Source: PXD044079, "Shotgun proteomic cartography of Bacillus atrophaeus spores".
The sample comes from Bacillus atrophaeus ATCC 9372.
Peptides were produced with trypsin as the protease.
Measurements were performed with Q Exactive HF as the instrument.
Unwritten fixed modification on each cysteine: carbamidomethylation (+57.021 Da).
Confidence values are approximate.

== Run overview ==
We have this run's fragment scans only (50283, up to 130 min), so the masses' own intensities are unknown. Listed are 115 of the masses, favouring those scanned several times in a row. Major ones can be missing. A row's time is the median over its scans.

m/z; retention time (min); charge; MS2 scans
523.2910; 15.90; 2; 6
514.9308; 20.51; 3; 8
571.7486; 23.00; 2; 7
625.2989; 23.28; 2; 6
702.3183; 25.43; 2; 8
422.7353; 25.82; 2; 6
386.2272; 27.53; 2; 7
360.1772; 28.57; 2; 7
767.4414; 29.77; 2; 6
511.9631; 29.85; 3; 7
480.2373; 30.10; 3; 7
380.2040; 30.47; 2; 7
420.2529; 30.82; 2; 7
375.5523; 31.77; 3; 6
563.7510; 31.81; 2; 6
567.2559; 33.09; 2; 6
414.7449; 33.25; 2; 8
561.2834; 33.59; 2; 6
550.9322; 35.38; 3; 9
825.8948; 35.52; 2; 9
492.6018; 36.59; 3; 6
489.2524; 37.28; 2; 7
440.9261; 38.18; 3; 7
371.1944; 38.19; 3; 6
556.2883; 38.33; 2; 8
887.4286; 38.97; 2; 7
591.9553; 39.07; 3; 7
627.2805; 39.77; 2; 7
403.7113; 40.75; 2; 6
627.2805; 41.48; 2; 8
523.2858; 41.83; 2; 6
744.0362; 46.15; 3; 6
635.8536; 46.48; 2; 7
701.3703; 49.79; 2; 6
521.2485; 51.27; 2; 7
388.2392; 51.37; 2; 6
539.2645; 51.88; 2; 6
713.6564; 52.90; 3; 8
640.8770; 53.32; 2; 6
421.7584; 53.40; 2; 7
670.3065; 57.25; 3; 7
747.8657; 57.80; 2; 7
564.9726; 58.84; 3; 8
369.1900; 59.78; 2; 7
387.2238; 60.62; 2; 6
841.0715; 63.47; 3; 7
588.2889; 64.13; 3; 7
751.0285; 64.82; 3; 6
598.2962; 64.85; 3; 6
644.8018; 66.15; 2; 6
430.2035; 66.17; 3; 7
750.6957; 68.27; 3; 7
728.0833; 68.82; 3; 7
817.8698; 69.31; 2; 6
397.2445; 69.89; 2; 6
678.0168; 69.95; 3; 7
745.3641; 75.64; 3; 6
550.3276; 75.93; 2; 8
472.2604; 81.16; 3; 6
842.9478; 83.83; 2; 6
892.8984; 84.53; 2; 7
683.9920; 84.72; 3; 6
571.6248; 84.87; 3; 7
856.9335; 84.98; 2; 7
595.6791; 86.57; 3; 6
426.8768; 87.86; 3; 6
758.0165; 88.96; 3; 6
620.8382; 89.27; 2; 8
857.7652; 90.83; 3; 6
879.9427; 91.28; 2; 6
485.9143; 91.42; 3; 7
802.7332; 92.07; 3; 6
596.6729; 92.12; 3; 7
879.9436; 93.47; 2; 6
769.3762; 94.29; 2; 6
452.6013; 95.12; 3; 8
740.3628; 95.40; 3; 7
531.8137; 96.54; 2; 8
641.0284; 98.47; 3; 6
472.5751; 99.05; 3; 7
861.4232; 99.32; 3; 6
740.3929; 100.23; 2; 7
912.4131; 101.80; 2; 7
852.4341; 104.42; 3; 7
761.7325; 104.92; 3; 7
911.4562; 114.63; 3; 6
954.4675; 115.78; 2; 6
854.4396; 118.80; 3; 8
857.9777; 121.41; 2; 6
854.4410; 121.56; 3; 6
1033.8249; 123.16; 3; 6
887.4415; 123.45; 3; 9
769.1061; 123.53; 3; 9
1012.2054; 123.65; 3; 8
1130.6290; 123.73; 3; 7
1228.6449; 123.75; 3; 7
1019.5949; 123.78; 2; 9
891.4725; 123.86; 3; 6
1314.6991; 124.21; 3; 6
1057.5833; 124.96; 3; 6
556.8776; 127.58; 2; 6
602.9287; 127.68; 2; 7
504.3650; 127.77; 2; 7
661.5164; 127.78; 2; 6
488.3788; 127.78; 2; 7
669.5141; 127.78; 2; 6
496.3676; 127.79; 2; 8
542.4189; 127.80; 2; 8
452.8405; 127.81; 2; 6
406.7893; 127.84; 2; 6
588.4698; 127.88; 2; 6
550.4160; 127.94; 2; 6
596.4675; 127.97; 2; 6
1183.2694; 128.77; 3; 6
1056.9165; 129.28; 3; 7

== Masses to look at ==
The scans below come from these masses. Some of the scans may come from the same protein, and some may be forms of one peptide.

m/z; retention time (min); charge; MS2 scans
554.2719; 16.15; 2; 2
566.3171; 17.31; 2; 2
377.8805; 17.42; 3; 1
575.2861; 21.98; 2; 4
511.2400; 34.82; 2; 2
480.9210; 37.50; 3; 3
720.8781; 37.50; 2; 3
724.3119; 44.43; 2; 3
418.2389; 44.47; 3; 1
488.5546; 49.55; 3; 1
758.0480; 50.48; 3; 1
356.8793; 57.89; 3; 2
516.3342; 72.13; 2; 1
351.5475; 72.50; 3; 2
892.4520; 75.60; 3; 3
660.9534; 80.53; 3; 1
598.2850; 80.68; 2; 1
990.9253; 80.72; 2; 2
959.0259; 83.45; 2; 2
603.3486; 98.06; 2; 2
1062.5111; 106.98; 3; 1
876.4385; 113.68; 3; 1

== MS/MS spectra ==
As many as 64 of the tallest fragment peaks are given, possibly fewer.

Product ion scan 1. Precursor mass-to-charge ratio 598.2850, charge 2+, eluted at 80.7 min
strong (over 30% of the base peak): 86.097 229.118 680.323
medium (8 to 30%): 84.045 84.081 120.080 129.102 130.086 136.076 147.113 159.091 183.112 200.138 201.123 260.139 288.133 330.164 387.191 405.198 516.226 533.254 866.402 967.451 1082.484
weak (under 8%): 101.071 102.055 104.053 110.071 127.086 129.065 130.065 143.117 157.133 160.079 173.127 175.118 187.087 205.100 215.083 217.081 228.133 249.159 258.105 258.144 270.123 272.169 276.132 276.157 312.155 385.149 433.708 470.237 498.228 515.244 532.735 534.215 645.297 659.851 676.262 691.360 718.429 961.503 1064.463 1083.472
Top hit: LDTWFQEEK, 99%
Fragment ions:
m/z 84.05: Imm-E-H2O
m/z 84.08: Imm-K-NH3
m/z 86.10: Imm-L/I
m/z 101.07: Imm-Q
m/z 102.06: Imm-E
m/z 120.08: Imm-F
m/z 129.10: y(1)-H2O
m/z 130.09: y(1)-NH3
m/z 147.11: y(1)
m/z 159.09: Imm-W
m/z 201.12: a(2)
m/z 217.08: int DT
m/z 229.12: b(2)
m/z 258.14: y(2)-H2O
m/z 260.14: int TW-CO
m/z 270.12: int TW-H2O
m/z 276.13: int FQ
m/z 276.16: y(2)
m/z 288.13: int TW
m/z 312.16: b(3)-H2O
m/z 330.16: b(3)
m/z 387.19: y(3)-H2O
m/z 405.20: y(3)
m/z 433.71: y(6)++
m/z 515.24: y(4)-H2O
m/z 516.23: y(4)-NH3
m/z 532.74: y(8)-H2O++
m/z 533.25: y(4)
m/z 534.22: int FQEE
m/z 645.30: b(5)-H2O
m/z 680.32: y(5)
m/z 866.40: y(6)
m/z 967.45: y(7)
m/z 1064.46: y(8)-H2O
m/z 1082.48: y(8)

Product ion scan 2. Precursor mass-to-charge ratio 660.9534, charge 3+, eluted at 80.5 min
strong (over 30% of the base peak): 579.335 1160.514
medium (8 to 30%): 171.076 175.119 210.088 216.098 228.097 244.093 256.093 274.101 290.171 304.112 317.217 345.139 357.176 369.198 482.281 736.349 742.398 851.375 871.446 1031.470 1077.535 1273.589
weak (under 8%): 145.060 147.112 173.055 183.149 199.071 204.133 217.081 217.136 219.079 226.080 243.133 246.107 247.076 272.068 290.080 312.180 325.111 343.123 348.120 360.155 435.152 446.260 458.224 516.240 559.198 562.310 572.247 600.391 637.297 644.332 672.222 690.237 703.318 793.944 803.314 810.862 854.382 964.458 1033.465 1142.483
Top hit: DGTSTDMIECEYPLGHR, 99%
Fragment ions:
m/z 145.06: a(2)
m/z 173.06: b(2)
m/z 175.12: y(1)
m/z 199.07: int TD-H2O
m/z 217.08: int TD
m/z 219.08: int DM-CO
m/z 243.13: int IE
m/z 246.11: a(3)
m/z 247.08: int DM
m/z 256.09: b(3)-H2O
m/z 272.07: int EC-H2O
m/z 274.10: b(3)
m/z 290.08: int EC
m/z 290.17: y(5)++
m/z 304.11: int STD
m/z 312.18: y(2)
m/z 343.12: b(4)-H2O
m/z 348.12: int TDM
m/z 360.16: int DMI
m/z 369.20: y(3)
m/z 435.15: int STDM
m/z 482.28: y(4)
m/z 516.24: y(8)++
m/z 559.20: b(6)-H2O
m/z 562.31: y(5)-NH3
m/z 572.25: y(9)-NH3++
m/z 579.34: y(5)
m/z 637.30: y(10)++
m/z 690.24: b(7)-H2O
m/z 742.40: y(6)
m/z 803.31: b(8)-H2O
m/z 810.86: y(13)++
m/z 854.38: y(14)++
m/z 871.45: y(7)
m/z 1031.47: y(8)
m/z 1160.51: y(9)
m/z 1273.59: y(10)

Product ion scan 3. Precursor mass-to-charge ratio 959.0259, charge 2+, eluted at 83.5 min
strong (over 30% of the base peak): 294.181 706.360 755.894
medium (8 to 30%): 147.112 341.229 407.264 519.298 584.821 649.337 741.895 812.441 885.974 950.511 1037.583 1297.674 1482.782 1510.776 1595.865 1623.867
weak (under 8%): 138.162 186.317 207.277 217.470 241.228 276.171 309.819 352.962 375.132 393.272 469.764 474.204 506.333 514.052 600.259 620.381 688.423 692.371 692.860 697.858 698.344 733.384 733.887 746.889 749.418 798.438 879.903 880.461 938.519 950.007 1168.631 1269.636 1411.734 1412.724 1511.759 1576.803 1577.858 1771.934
Top hit: LARPLHSYVMENVLFK, 99%
Fragment ions:
m/z 147.11: y(1)
m/z 276.17: y(2)-H2O
m/z 294.18: y(2)
m/z 341.23: b(3)
m/z 375.13: int MEN
m/z 407.26: y(3)
m/z 469.76: b(8)++
m/z 474.20: int VMEN
m/z 506.33: y(4)
m/z 519.30: b(9)++
m/z 584.82: b(10)++
m/z 620.38: y(5)
m/z 649.34: b(11)++
m/z 688.42: b(6)
m/z 697.86: b(12)-NH3++
m/z 706.36: b(12)++
m/z 746.89: b(13)-H2O++
m/z 749.42: y(6)
m/z 755.89: b(13)++
m/z 812.44: b(14)++
m/z 880.46: y(7)
m/z 885.97: b(15)++
m/z 938.52: b(8)
m/z 950.01: precursor-H2O++
m/z 950.51: precursor-NH3++
m/z 1037.58: b(9)
m/z 1168.63: b(10)
m/z 1297.67: b(11)
m/z 1482.78: a(13)
m/z 1510.78: b(13)
m/z 1576.80: y(13)
m/z 1595.87: a(14)
m/z 1623.87: b(14)

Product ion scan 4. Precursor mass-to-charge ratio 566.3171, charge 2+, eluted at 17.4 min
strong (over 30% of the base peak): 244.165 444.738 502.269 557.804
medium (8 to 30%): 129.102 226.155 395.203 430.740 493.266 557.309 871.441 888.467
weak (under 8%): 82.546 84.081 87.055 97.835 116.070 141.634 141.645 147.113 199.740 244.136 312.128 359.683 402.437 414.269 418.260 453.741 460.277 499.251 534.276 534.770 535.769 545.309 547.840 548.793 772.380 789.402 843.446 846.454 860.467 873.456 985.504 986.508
Top hit: FRREEAVPK, 99%
Fragment ions:
m/z 84.08: Imm-K-NH3
m/z 129.10: y(1)-H2O
m/z 147.11: y(1)
m/z 226.16: y(2)-H2O
m/z 244.17: y(2)
m/z 359.68: b(5)++
m/z 395.20: b(6)++
m/z 414.27: y(4)
m/z 444.74: b(7)++
m/z 460.28: b(3)
m/z 493.27: b(8)++
m/z 557.31: precursor-H2O++
m/z 557.80: precursor-NH3++
m/z 772.38: b(6)-NH3
m/z 789.40: b(6)
m/z 860.47: a(7)
m/z 871.44: b(7)-NH3
m/z 888.47: b(7)

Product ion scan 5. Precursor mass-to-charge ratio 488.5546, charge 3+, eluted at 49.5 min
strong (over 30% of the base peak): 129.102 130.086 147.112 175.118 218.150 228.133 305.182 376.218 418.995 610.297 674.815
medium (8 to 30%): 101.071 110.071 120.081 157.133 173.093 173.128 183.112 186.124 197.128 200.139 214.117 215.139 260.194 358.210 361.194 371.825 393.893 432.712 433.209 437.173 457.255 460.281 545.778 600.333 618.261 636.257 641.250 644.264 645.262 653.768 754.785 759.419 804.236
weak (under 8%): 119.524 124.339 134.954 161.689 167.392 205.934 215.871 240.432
Top hit: unknown

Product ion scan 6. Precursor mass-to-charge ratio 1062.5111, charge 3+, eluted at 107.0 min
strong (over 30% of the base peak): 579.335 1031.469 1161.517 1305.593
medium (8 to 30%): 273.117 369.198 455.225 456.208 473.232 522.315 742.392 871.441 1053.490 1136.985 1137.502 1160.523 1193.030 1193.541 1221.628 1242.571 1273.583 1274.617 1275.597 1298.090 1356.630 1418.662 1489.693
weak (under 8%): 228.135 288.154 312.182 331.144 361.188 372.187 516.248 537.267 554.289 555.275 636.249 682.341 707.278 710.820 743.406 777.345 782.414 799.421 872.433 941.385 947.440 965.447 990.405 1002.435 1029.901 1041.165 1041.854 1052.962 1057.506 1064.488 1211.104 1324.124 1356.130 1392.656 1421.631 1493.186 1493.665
Top hit: SISNAVQVIFKDGTSTDM(ox)IECEYPLGHR at M+2, 90%
Fragment ions:
m/z 228.14: int VQ
m/z 273.12: int SNA
m/z 288.15: b(3)
m/z 312.18: y(2)
m/z 369.20: y(3)
m/z 372.19: int SNAV
m/z 455.23: b(5)-H2O
m/z 456.21: b(5)-NH3
m/z 473.23: b(5)
m/z 516.25: y(8)++
m/z 554.29: b(6)-H2O
m/z 555.28: b(6)-NH3
m/z 579.34: y(5)
m/z 682.34: b(7)-H2O
m/z 710.82: y(11)++
m/z 742.39: y(6)
m/z 782.41: b(8)-NH3
m/z 799.42: b(8)
m/z 871.44: y(7)
m/z 947.44: b(18)-NH3++
m/z 990.41: y(17)-NH3++
m/z 1031.47: y(8)
m/z 1160.52: y(9)
m/z 1161.52: y(9) iso1
m/z 1193.03: y(20)++
m/z 1193.54: y(20)++ iso1
m/z 1242.57: y(21)++
m/z 1273.58: y(10)
m/z 1298.09: y(22)-NH3++
m/z 1356.13: y(23)++
m/z 1356.63: y(11)-CH4SO

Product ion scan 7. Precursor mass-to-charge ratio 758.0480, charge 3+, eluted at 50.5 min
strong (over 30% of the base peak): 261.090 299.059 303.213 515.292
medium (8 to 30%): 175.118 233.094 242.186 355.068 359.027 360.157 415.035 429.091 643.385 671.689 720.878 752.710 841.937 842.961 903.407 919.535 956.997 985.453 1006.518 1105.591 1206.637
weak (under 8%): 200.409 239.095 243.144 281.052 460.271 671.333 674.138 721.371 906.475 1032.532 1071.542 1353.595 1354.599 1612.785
Top hit: MEVTENKAYTADYLKPDKR, 99%
Fragment ions:
m/z 175.12: y(1)
m/z 233.09: a(2)
m/z 242.19: int LK
m/z 243.14: int NK
m/z 261.09: b(2)
m/z 303.21: y(2)
m/z 360.16: b(3)
m/z 460.27: y(7)++
m/z 515.29: y(4)
m/z 643.39: y(5)
m/z 720.88: y(12)++
m/z 841.94: y(14)++
m/z 903.41: b(8)
m/z 906.48: y(15)++
m/z 919.54: y(7)
m/z 957.00: y(16)++
m/z 985.45: b(17)++
m/z 1006.52: y(17)++
m/z 1105.59: y(9)
m/z 1206.64: y(10)
m/z 1353.60: b(12)
m/z 1354.60: b(12) iso1

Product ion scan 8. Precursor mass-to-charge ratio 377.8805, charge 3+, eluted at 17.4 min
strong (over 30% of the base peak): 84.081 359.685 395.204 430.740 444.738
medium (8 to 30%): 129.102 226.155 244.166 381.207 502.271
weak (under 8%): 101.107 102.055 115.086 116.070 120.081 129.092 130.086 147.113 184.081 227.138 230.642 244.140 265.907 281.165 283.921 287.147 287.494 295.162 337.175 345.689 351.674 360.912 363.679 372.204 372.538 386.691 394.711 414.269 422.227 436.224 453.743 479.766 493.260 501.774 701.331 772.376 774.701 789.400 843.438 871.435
Same neutral mass as scan 4, in a different charge state and at about the same time. The peaks in common include that scan's b(5)++, b(6), b(6)++, b(7)++, b(8)++, y(1), y(2) and y(4).
Top hit: FRREEAVPK, 99%
Fragment ions:
m/z 84.08: Imm-K-NH3
m/z 101.11: Imm-K
m/z 102.06: Imm-E
m/z 120.08: Imm-F
m/z 129.10: y(1)-H2O
m/z 130.09: y(1)-NH3
m/z 147.11: y(1)
m/z 226.16: y(2)-H2O
m/z 227.14: y(2)-NH3
m/z 230.64: b(3)++
m/z 244.17: y(2)
m/z 287.15: b(2)-NH3
m/z 295.16: b(4)++
m/z 359.69: b(5)++
m/z 372.20: precursor-NH3+++
m/z 372.54: precursor-NH3+++ iso1
m/z 386.69: b(6)-NH3++
m/z 395.20: b(6)++
m/z 414.27: y(4)
m/z 436.22: b(7)-NH3++
m/z 444.74: b(7)++
m/z 493.26: b(8)++
m/z 701.33: b(5)-NH3
m/z 772.38: b(6)-NH3
m/z 789.40: b(6)
m/z 871.44: b(7)-NH3

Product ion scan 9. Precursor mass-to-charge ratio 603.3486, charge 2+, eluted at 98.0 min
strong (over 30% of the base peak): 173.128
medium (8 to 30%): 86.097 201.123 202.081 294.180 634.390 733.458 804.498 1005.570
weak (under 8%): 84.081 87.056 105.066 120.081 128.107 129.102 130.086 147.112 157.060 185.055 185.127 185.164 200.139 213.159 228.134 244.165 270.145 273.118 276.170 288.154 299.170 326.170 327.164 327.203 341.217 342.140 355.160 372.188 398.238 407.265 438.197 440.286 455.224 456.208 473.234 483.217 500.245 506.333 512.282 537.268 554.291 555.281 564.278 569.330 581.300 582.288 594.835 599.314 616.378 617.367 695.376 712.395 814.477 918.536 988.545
Top hit: SISNAVQVIFK, 99%
Fragment ions:
m/z 84.08: Imm-K-NH3
m/z 86.10: Imm-L/I
m/z 87.06: Imm-N
m/z 120.08: Imm-F
m/z 129.10: y(1)-H2O
m/z 130.09: y(1)-NH3
m/z 147.11: y(1)
m/z 173.13: a(2)
m/z 185.16: int VI-CO
m/z 200.14: int VQ-CO
m/z 201.12: b(2)
m/z 202.08: int SN
m/z 213.16: int VI
m/z 228.13: int VQ
m/z 270.15: b(3)-H2O
m/z 273.12: int SNA
m/z 276.17: y(2)-H2O
m/z 288.15: b(3)
m/z 294.18: y(2)
m/z 299.17: int AVQ
m/z 327.20: int VQV
m/z 341.22: int QVI
m/z 372.19: int SNAV
m/z 398.24: int AVQV
m/z 407.27: y(3)
m/z 440.29: int VQVI
m/z 455.22: b(5)-H2O
m/z 456.21: b(5)-NH3
m/z 473.23: b(5)
m/z 506.33: y(4)
m/z 554.29: b(6)-H2O
m/z 555.28: b(6)-NH3
m/z 594.84: precursor-NH3++
m/z 617.37: y(5)-NH3
m/z 634.39: y(5)
m/z 733.46: y(6)
m/z 804.50: y(7)
m/z 918.54: y(8)
m/z 988.55: y(9)-NH3
m/z 1005.57: y(9)

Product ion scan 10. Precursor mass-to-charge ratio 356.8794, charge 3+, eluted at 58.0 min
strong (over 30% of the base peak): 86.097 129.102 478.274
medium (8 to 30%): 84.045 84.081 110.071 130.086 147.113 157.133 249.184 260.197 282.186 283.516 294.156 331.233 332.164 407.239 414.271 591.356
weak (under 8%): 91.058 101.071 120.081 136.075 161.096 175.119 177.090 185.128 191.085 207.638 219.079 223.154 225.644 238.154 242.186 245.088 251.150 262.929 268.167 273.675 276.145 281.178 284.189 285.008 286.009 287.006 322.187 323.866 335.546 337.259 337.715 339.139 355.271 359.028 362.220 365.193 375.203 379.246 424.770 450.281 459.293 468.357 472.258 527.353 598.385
Top hit: GVHLAIM(ox)AIK, 99%
Fragment ions:
m/z 84.08: Imm-K-NH3
m/z 86.10: Imm-L/I
m/z 110.07: Imm-H
m/z 129.10: a(2)
m/z 130.09: y(1)-NH3
m/z 147.11: y(1)
m/z 157.13: int LA-CO
m/z 185.13: int LA
m/z 191.09: int M(ox)A-CO
m/z 219.08: int M(ox)A
m/z 223.15: int HL-CO
m/z 242.19: y(2)-H2O
m/z 251.15: int HL
m/z 260.20: y(2)
m/z 276.15: b(3)-H2O
m/z 294.16: b(3)
m/z 322.19: int HLA
m/z 331.23: y(3)
m/z 332.16: int AIM(ox)
m/z 335.55: precursor-CH4SO+++
m/z 379.25: a(4)
m/z 407.24: b(4)
m/z 414.27: y(4)-CH4SO
m/z 450.28: a(5)
m/z 478.27: b(5)
m/z 527.35: y(5)-CH4SO
m/z 591.36: b(6)

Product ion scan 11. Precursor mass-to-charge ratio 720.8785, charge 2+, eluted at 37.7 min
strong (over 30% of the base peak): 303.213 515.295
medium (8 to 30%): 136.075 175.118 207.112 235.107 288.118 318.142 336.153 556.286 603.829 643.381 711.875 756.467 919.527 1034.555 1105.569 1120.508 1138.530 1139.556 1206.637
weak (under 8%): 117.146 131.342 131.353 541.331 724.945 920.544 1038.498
Relative to scan 7, the neutral mass is about 831.38 Da lighter. Recurring here: scan 7's y(1), y(2), y(4), y(5), y(7) and y(10).
Top hit: AYTADYLKPDKR, 99%
Fragment ions:
m/z 136.08: Imm-Y
m/z 175.12: y(1)
m/z 207.11: a(2)
m/z 235.11: b(2)
m/z 288.12: int TAD
m/z 303.21: y(2)
m/z 318.14: b(3)-H2O
m/z 336.15: b(3)
m/z 515.30: y(4)
m/z 603.83: y(10)++
m/z 643.38: y(5)
m/z 711.88: precursor-H2O++
m/z 756.47: y(6)
m/z 919.53: y(7)
m/z 1034.56: y(8)
m/z 1120.51: b(10)-H2O
m/z 1138.53: b(10)
m/z 1206.64: y(10)

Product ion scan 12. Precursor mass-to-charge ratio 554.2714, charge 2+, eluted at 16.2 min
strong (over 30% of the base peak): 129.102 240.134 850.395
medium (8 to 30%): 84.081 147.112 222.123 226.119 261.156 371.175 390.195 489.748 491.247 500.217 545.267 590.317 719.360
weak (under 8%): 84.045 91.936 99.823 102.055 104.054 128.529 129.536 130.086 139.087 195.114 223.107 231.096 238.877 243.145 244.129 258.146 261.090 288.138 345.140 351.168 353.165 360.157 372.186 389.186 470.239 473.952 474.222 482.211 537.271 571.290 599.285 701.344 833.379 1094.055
Top hit: EKMEVTENK, 99%
Fragment ions:
m/z 84.05: Imm-E-H2O
m/z 84.08: Imm-K-NH3
m/z 102.06: a(1)
m/z 104.05: Imm-M
m/z 129.10: y(1)-H2O
m/z 130.09: y(1)-NH3
m/z 147.11: y(1)
m/z 231.10: int TE
m/z 240.13: b(2)-H2O
m/z 243.15: y(2)-H2O
m/z 244.13: y(2)-NH3
m/z 258.15: b(2)
m/z 261.09: int ME
m/z 261.16: y(2)
m/z 345.14: int TEN
m/z 351.17: b(6)-NH3++
m/z 360.16: int MEV
m/z 371.18: b(3)-H2O
m/z 372.19: y(3)-H2O
m/z 389.19: b(3)
m/z 390.20: y(3)
m/z 474.22: y(4)-NH3
m/z 489.75: y(8)++
m/z 491.25: y(4)
m/z 500.22: b(4)-H2O
m/z 545.27: precursor-H2O++
m/z 590.32: y(5)
m/z 599.29: b(5)-H2O
m/z 701.34: y(6)-H2O
m/z 719.36: y(6)
m/z 833.38: y(7)-NH3
m/z 850.40: y(7)

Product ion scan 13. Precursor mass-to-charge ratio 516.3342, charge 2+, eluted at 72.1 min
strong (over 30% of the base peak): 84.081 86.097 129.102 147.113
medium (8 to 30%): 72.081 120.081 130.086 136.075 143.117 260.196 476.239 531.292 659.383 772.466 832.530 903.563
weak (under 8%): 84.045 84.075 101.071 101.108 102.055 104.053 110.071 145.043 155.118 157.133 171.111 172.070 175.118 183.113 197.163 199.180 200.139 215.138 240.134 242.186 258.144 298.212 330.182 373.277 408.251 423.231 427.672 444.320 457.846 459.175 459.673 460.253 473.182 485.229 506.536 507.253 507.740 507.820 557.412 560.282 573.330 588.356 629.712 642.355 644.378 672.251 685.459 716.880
Top hit: KAFQLAILK, 99%
Fragment ions:
m/z 84.05: Imm-Q-NH3
m/z 84.08: Imm-K-NH3
m/z 86.10: Imm-L/I
m/z 101.07: Imm-Q
m/z 101.11: a(1)
m/z 120.08: Imm-F
m/z 129.10: y(1)-H2O
m/z 130.09: y(1)-NH3
m/z 147.11: y(1)
m/z 183.11: b(2)-NH3
m/z 200.14: b(2)
m/z 242.19: y(2)-H2O
m/z 260.20: y(2)
m/z 298.21: int LAI
m/z 330.18: b(3)-NH3
m/z 373.28: y(3)
m/z 408.25: y(7)-NH3++
m/z 444.32: y(4)
m/z 460.25: int AFQL
m/z 507.82: precursor-NH3++
m/z 557.41: y(5)
m/z 588.36: b(5)
m/z 642.36: b(6)-NH3
m/z 659.38: b(6)
m/z 685.46: y(6)
m/z 772.47: b(7)
m/z 832.53: y(7)
m/z 903.56: y(8)

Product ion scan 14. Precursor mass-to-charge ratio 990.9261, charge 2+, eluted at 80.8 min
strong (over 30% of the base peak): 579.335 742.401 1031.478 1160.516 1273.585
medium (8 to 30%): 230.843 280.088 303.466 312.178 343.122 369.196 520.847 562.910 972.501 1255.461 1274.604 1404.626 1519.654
Same neutral mass as scan 2, in a different charge state and at about the same time. Recurring here: that scan's y(2), y(3), y(5), y(6), y(8), y(9) and y(10).
Top hit: DGTSTDMIECEYPLGHR, 99%
Fragment ions:
m/z 312.18: y(2)
m/z 343.12: b(4)-H2O
m/z 369.20: y(3)
m/z 579.34: y(5)
m/z 742.40: y(6)
m/z 1031.48: y(8)
m/z 1160.52: y(9)
m/z 1273.59: y(10)
m/z 1404.63: y(11)
m/z 1519.65: y(12)

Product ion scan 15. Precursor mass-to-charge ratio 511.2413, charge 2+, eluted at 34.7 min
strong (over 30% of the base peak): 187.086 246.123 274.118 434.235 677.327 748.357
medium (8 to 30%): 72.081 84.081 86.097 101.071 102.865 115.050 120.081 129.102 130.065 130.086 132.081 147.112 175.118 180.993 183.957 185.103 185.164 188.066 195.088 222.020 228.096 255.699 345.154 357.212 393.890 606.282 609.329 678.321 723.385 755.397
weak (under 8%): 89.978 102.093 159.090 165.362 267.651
Top hit: SWAAGDATSR, 90%
Fragment ions:
m/z 159.09: Imm-W
m/z 175.12: y(1)
m/z 246.12: a(2)
m/z 274.12: b(2)
m/z 345.15: b(3)
m/z 434.24: y(4)
m/z 606.28: y(6)
m/z 748.36: y(8)

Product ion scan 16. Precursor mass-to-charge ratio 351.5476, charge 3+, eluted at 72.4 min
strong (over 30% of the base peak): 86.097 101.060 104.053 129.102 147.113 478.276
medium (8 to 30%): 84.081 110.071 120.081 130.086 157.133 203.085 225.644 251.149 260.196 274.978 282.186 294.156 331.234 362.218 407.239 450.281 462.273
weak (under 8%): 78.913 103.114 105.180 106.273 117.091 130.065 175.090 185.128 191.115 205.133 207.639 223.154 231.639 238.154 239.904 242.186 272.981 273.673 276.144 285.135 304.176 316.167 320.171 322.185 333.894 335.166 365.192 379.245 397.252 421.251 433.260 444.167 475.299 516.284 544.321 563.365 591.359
Compared with scan 10, the neutral mass is about 16.00 Da lighter. Recurring here: scan 10's b(3), b(4), b(5), b(6), y(1), y(2) and y(3).
Top hit: GVHLAIMAIK, 99%
Fragment ions:
m/z 84.08: Imm-K-NH3
m/z 86.10: Imm-L/I
m/z 104.05: Imm-M
m/z 110.07: Imm-H
m/z 129.10: a(2)
m/z 130.09: y(1)-NH3
m/z 147.11: y(1)
m/z 157.13: int LA-CO
m/z 175.09: int MA-CO
m/z 185.13: int LA
m/z 203.09: int MA
m/z 223.15: int HL-CO
m/z 231.64: y(4)++
m/z 242.19: y(2)-H2O
m/z 251.15: int HL
m/z 260.20: y(2)
m/z 276.14: b(3)-H2O
m/z 294.16: b(3)
m/z 316.17: int AIM
m/z 322.19: int HLA
m/z 331.23: y(3)
m/z 379.25: a(4)
m/z 407.24: b(4)
m/z 421.25: int VHLA
m/z 450.28: a(5)
m/z 462.27: y(4)
m/z 478.28: b(5)
m/z 563.37: a(6)
m/z 591.36: b(6)

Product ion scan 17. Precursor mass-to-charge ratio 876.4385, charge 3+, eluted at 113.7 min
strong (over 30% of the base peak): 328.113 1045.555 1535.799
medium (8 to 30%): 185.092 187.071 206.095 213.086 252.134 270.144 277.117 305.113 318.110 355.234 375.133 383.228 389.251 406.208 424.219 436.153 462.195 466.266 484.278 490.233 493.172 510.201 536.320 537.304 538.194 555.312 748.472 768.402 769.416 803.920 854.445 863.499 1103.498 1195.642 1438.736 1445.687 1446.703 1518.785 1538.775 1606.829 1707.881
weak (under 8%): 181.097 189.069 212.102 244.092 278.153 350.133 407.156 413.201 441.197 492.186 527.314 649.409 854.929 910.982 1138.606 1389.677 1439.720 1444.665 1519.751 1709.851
Top hit: GEMGYPTALTAPGWGFQDVLFNKK, 99%
Fragment ions:
m/z 187.07: b(2)
m/z 189.07: int MG
m/z 244.09: int QD
m/z 252.13: int PTA-H2O
m/z 270.14: int PTA
m/z 318.11: b(3)
m/z 375.13: b(4)
m/z 383.23: int PTAL
m/z 389.25: y(3)
m/z 484.28: int PTALT
m/z 510.20: a(5)
m/z 536.32: y(4)
m/z 538.19: b(5)
m/z 555.31: int PTALTA
m/z 649.41: y(5)
m/z 748.47: y(6)
m/z 768.40: y(13)++
m/z 803.92: y(14)++
m/z 854.45: y(15)++
m/z 863.50: y(7)
m/z 910.98: y(16)++
m/z 1045.56: y(19)++
m/z 1195.64: y(10)
m/z 1438.74: y(12)
m/z 1518.79: y(13)-NH3
m/z 1535.80: y(13)
m/z 1606.83: y(14)
m/z 1707.88: y(15)

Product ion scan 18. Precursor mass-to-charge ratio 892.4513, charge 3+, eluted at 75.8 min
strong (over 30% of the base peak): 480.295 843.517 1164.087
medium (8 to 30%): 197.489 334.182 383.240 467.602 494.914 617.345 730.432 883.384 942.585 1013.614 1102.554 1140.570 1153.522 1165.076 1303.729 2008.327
Top hit: VSYPAEFHAQTAAECAVILHPHVK, 90%
Fragment ions:
m/z 383.24: y(3)
m/z 480.30: y(4)
m/z 617.35: y(5)
m/z 730.43: y(6)
m/z 843.52: y(7)
m/z 942.59: y(8)
m/z 1013.61: y(9)

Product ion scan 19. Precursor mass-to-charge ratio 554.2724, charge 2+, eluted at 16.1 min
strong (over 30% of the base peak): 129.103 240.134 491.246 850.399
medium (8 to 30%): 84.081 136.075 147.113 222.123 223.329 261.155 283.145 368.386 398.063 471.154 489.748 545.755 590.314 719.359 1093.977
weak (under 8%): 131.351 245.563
Same precursor as scan 12 and at about the same time. The peaks in common include scan 12's y(1), y(2), y(4), y(5), y(6), y(7) and y(8)++.
Top hit: EKMEVTENK, 99%
Fragment ions:
m/z 84.08: Imm-K-NH3
m/z 129.10: y(1)-H2O
m/z 147.11: y(1)
m/z 240.13: b(2)-H2O
m/z 261.16: y(2)
m/z 489.75: y(8)++
m/z 491.25: y(4)
m/z 545.76: precursor-NH3++
m/z 590.31: y(5)
m/z 719.36: y(6)
m/z 850.40: y(7)

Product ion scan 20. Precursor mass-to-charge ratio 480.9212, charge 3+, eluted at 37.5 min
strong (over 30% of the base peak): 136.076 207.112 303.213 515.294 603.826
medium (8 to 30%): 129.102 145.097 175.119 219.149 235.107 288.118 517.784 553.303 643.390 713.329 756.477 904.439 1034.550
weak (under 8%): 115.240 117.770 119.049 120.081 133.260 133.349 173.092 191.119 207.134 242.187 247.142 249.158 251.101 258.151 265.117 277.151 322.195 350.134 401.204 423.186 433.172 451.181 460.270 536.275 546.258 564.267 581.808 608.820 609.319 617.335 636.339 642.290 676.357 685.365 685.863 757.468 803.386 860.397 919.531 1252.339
Same neutral mass as scan 11, in a different charge state and at about the same time. The peaks in common include that scan's y(1), y(2), y(4), y(5), y(6), y(7), y(8) and y(10)++.
Top hit: AYTADYLKPDKR, 99%
Fragment ions:
m/z 136.08: Imm-Y
m/z 145.10: int TA-CO
m/z 173.09: int TA
m/z 175.12: y(1)
m/z 207.11: a(2)
m/z 235.11: b(2)
m/z 242.19: int LK
m/z 258.15: y(4)++
m/z 265.12: int YT
m/z 288.12: int TAD
m/z 303.21: y(2)
m/z 322.20: y(5)++
m/z 350.13: int ADY
m/z 451.18: int YTAD
m/z 460.27: y(7)++
m/z 515.29: y(4)
m/z 517.78: y(8)++
m/z 553.30: y(9)++
m/z 603.83: y(10)++
m/z 643.39: y(5)
m/z 676.36: y(11)-H2O++
m/z 685.37: y(11)++
m/z 685.86: y(11)++ iso1
m/z 756.48: y(6)
m/z 919.53: y(7)
m/z 1034.55: y(8)

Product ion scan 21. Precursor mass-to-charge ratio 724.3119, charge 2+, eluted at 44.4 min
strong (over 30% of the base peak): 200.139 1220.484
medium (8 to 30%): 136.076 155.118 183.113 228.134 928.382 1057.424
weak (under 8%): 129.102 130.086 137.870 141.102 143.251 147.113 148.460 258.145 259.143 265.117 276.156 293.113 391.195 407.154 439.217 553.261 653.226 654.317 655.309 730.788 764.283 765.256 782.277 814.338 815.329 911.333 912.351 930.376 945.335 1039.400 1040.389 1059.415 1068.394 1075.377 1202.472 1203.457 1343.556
Top hit: NIYENCTNYEK, 99%
Fragment ions:
m/z 129.10: y(1)-H2O
m/z 130.09: y(1)-NH3
m/z 136.08: Imm-Y
m/z 147.11: y(1)
m/z 200.14: a(2)
m/z 228.13: b(2)
m/z 258.15: y(2)-H2O
m/z 265.12: int YE-CO
m/z 276.16: y(2)
m/z 293.11: int YE
m/z 391.20: b(3)
m/z 407.15: int YEN
m/z 439.22: y(3)
m/z 553.26: y(4)
m/z 814.34: y(6)
m/z 928.38: y(7)
m/z 1040.39: y(8)-NH3
m/z 1057.42: y(8)
m/z 1202.47: y(9)-H2O
m/z 1203.46: y(9)-NH3
m/z 1220.48: y(9)

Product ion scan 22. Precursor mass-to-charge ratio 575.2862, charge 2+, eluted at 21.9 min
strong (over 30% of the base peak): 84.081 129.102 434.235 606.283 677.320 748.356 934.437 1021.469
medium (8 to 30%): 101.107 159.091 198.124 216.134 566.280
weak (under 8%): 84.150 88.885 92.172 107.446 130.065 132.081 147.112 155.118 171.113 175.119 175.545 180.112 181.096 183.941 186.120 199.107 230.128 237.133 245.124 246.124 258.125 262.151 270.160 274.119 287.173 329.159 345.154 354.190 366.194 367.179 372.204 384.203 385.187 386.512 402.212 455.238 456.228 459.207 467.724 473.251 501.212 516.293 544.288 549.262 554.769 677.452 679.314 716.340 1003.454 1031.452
Compared with scan 15, the neutral mass is about 128.09 Da heavier. Recurring here: that scan's y(1), y(4), y(6) and y(8). Shifted by that mass: that scan's b(2) to 402.21 (b(3) here), b(3) to 473.25 (b(4) here).
Top hit: KSWAAGDATSR, 99%
Fragment ions:
m/z 84.08: Imm-K-NH3
m/z 101.11: a(1)
m/z 159.09: Imm-W
m/z 175.12: y(1)
m/z 198.12: b(2)-H2O
m/z 199.11: b(2)-NH3
m/z 216.13: b(2)
m/z 230.13: int WA-CO
m/z 245.12: y(2)-NH3
m/z 246.12: int SW-CO
m/z 258.13: int WA
m/z 262.15: y(2)
m/z 274.12: int SW
m/z 329.16: int WAA
m/z 345.15: int SWA
m/z 384.20: b(3)-H2O
m/z 385.19: b(3)-NH3
m/z 402.21: b(3)
m/z 434.24: y(4)
m/z 455.24: b(4)-H2O
m/z 456.23: b(4)-NH3
m/z 459.21: y(9)-NH3++
m/z 467.72: y(9)++
m/z 473.25: b(4)
m/z 516.29: a(5)
m/z 544.29: b(5)
m/z 549.26: y(5)
m/z 566.28: precursor-H2O++
m/z 606.28: y(6)
m/z 677.32: y(7)
m/z 716.34: b(7)
m/z 748.36: y(8)
m/z 934.44: y(9)
m/z 1003.45: y(10)-H2O
m/z 1021.47: y(10)

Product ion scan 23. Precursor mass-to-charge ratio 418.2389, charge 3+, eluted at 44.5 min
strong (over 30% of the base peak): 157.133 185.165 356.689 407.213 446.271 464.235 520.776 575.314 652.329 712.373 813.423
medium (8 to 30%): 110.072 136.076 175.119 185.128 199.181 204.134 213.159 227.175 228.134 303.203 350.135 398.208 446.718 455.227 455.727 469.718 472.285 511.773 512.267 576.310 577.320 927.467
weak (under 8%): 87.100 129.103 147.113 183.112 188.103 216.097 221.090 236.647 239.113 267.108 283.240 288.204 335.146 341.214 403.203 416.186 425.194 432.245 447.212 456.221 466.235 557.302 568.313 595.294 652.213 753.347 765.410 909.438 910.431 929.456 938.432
Top hit: VLINTHESAIR, 99%
Fragment ions:
m/z 110.07: Imm-H
m/z 175.12: y(1)
m/z 185.17: a(2)
m/z 188.10: int NT-CO
m/z 199.18: int LI-CO
m/z 213.16: b(2)
m/z 216.10: int NT
m/z 227.18: int LI
m/z 228.13: int IN
m/z 239.11: int TH
m/z 267.11: int HE
m/z 288.20: y(2)
m/z 356.69: y(6)++
m/z 398.21: y(7)-H2O++
m/z 407.21: y(7)++
m/z 446.27: y(4)
m/z 455.23: y(8)-H2O++
m/z 455.73: y(8)-NH3++
m/z 464.24: y(8)++
m/z 511.77: y(9)-H2O++
m/z 512.27: y(9)-NH3++
m/z 520.78: y(9)++
m/z 557.30: y(5)-H2O
m/z 568.31: y(10)-H2O++
m/z 575.31: y(5)
m/z 577.32: y(10)++
m/z 712.37: y(6)
m/z 813.42: y(7)
m/z 910.43: y(8)-NH3
m/z 927.47: y(8)
Likely also present: ALGYEVGK (2+), giving y(1) 147.11, b(2) 185.13, y(2) 204.13, y(3) 303.20, y(4) 432.25, y(6) 652.33, y(7) 765.41

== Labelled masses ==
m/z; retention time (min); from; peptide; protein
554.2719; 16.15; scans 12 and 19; EKMEVTENK; prpD
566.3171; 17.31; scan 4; FRREEAVPK; prpD
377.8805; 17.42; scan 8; FRREEAVPK; prpD
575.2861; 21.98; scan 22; KSWAAGDATSR; prpD
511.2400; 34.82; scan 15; SWAAGDATSR; prpD
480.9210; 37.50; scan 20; AYTADYLKPDKR; prpD
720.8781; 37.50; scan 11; AYTADYLKPDKR; prpD
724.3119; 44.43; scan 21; NIYENCTNYEK; prpD
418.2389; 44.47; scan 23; VLINTHESAIR; prpD
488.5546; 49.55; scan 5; unlabelled; -
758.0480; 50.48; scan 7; MEVTENKAYTADYLKPDKR; prpD
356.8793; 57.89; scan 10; GVHLAIM(ox)AIK; prpD
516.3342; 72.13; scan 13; KAFQLAILK; Nucleic acid methyltransferase (A0ABM5LZT5)
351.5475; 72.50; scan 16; GVHLAIMAIK; prpD
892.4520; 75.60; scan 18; VSYPAEFHAQTAAECAVILHPHVK; prpD
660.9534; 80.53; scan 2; DGTSTDMIECEYPLGHR; prpD
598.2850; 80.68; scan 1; LDTWFQEEK; Nucleic acid methyltransferase (A0ABM5LZT5)
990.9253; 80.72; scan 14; DGTSTDMIECEYPLGHR; prpD
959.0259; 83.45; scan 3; LARPLHSYVMENVLFK; prpD
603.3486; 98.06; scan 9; SISNAVQVIFK; prpD
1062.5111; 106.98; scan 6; SISNAVQVIFKDGTSTDM(ox)IECEYPLGHR at M+2; prpD
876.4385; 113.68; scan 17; GEMGYPTALTAPGWGFQDVLFNKK; prpD

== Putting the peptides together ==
- Scans 1 and 13: 2 peptides of Nucleic acid methyltransferase (BATR1942_12475, A0ABM5LZT5). These scans cover residues 76-84 and 320-328 of its 328 residues.
- Scans 2, 3, 4, 6, 7, 8, 9, 10, 11, 12, 14, 15, 16, 17, 18, 19, 20, 21, 22 and 23: 15 peptides of 2-methylcitrate dehydratase (prpD, A0ABM5LYS3). These scans cover residues 219-263, 267-306, 315-325, 376-433 and 453-463 of its 477 residues.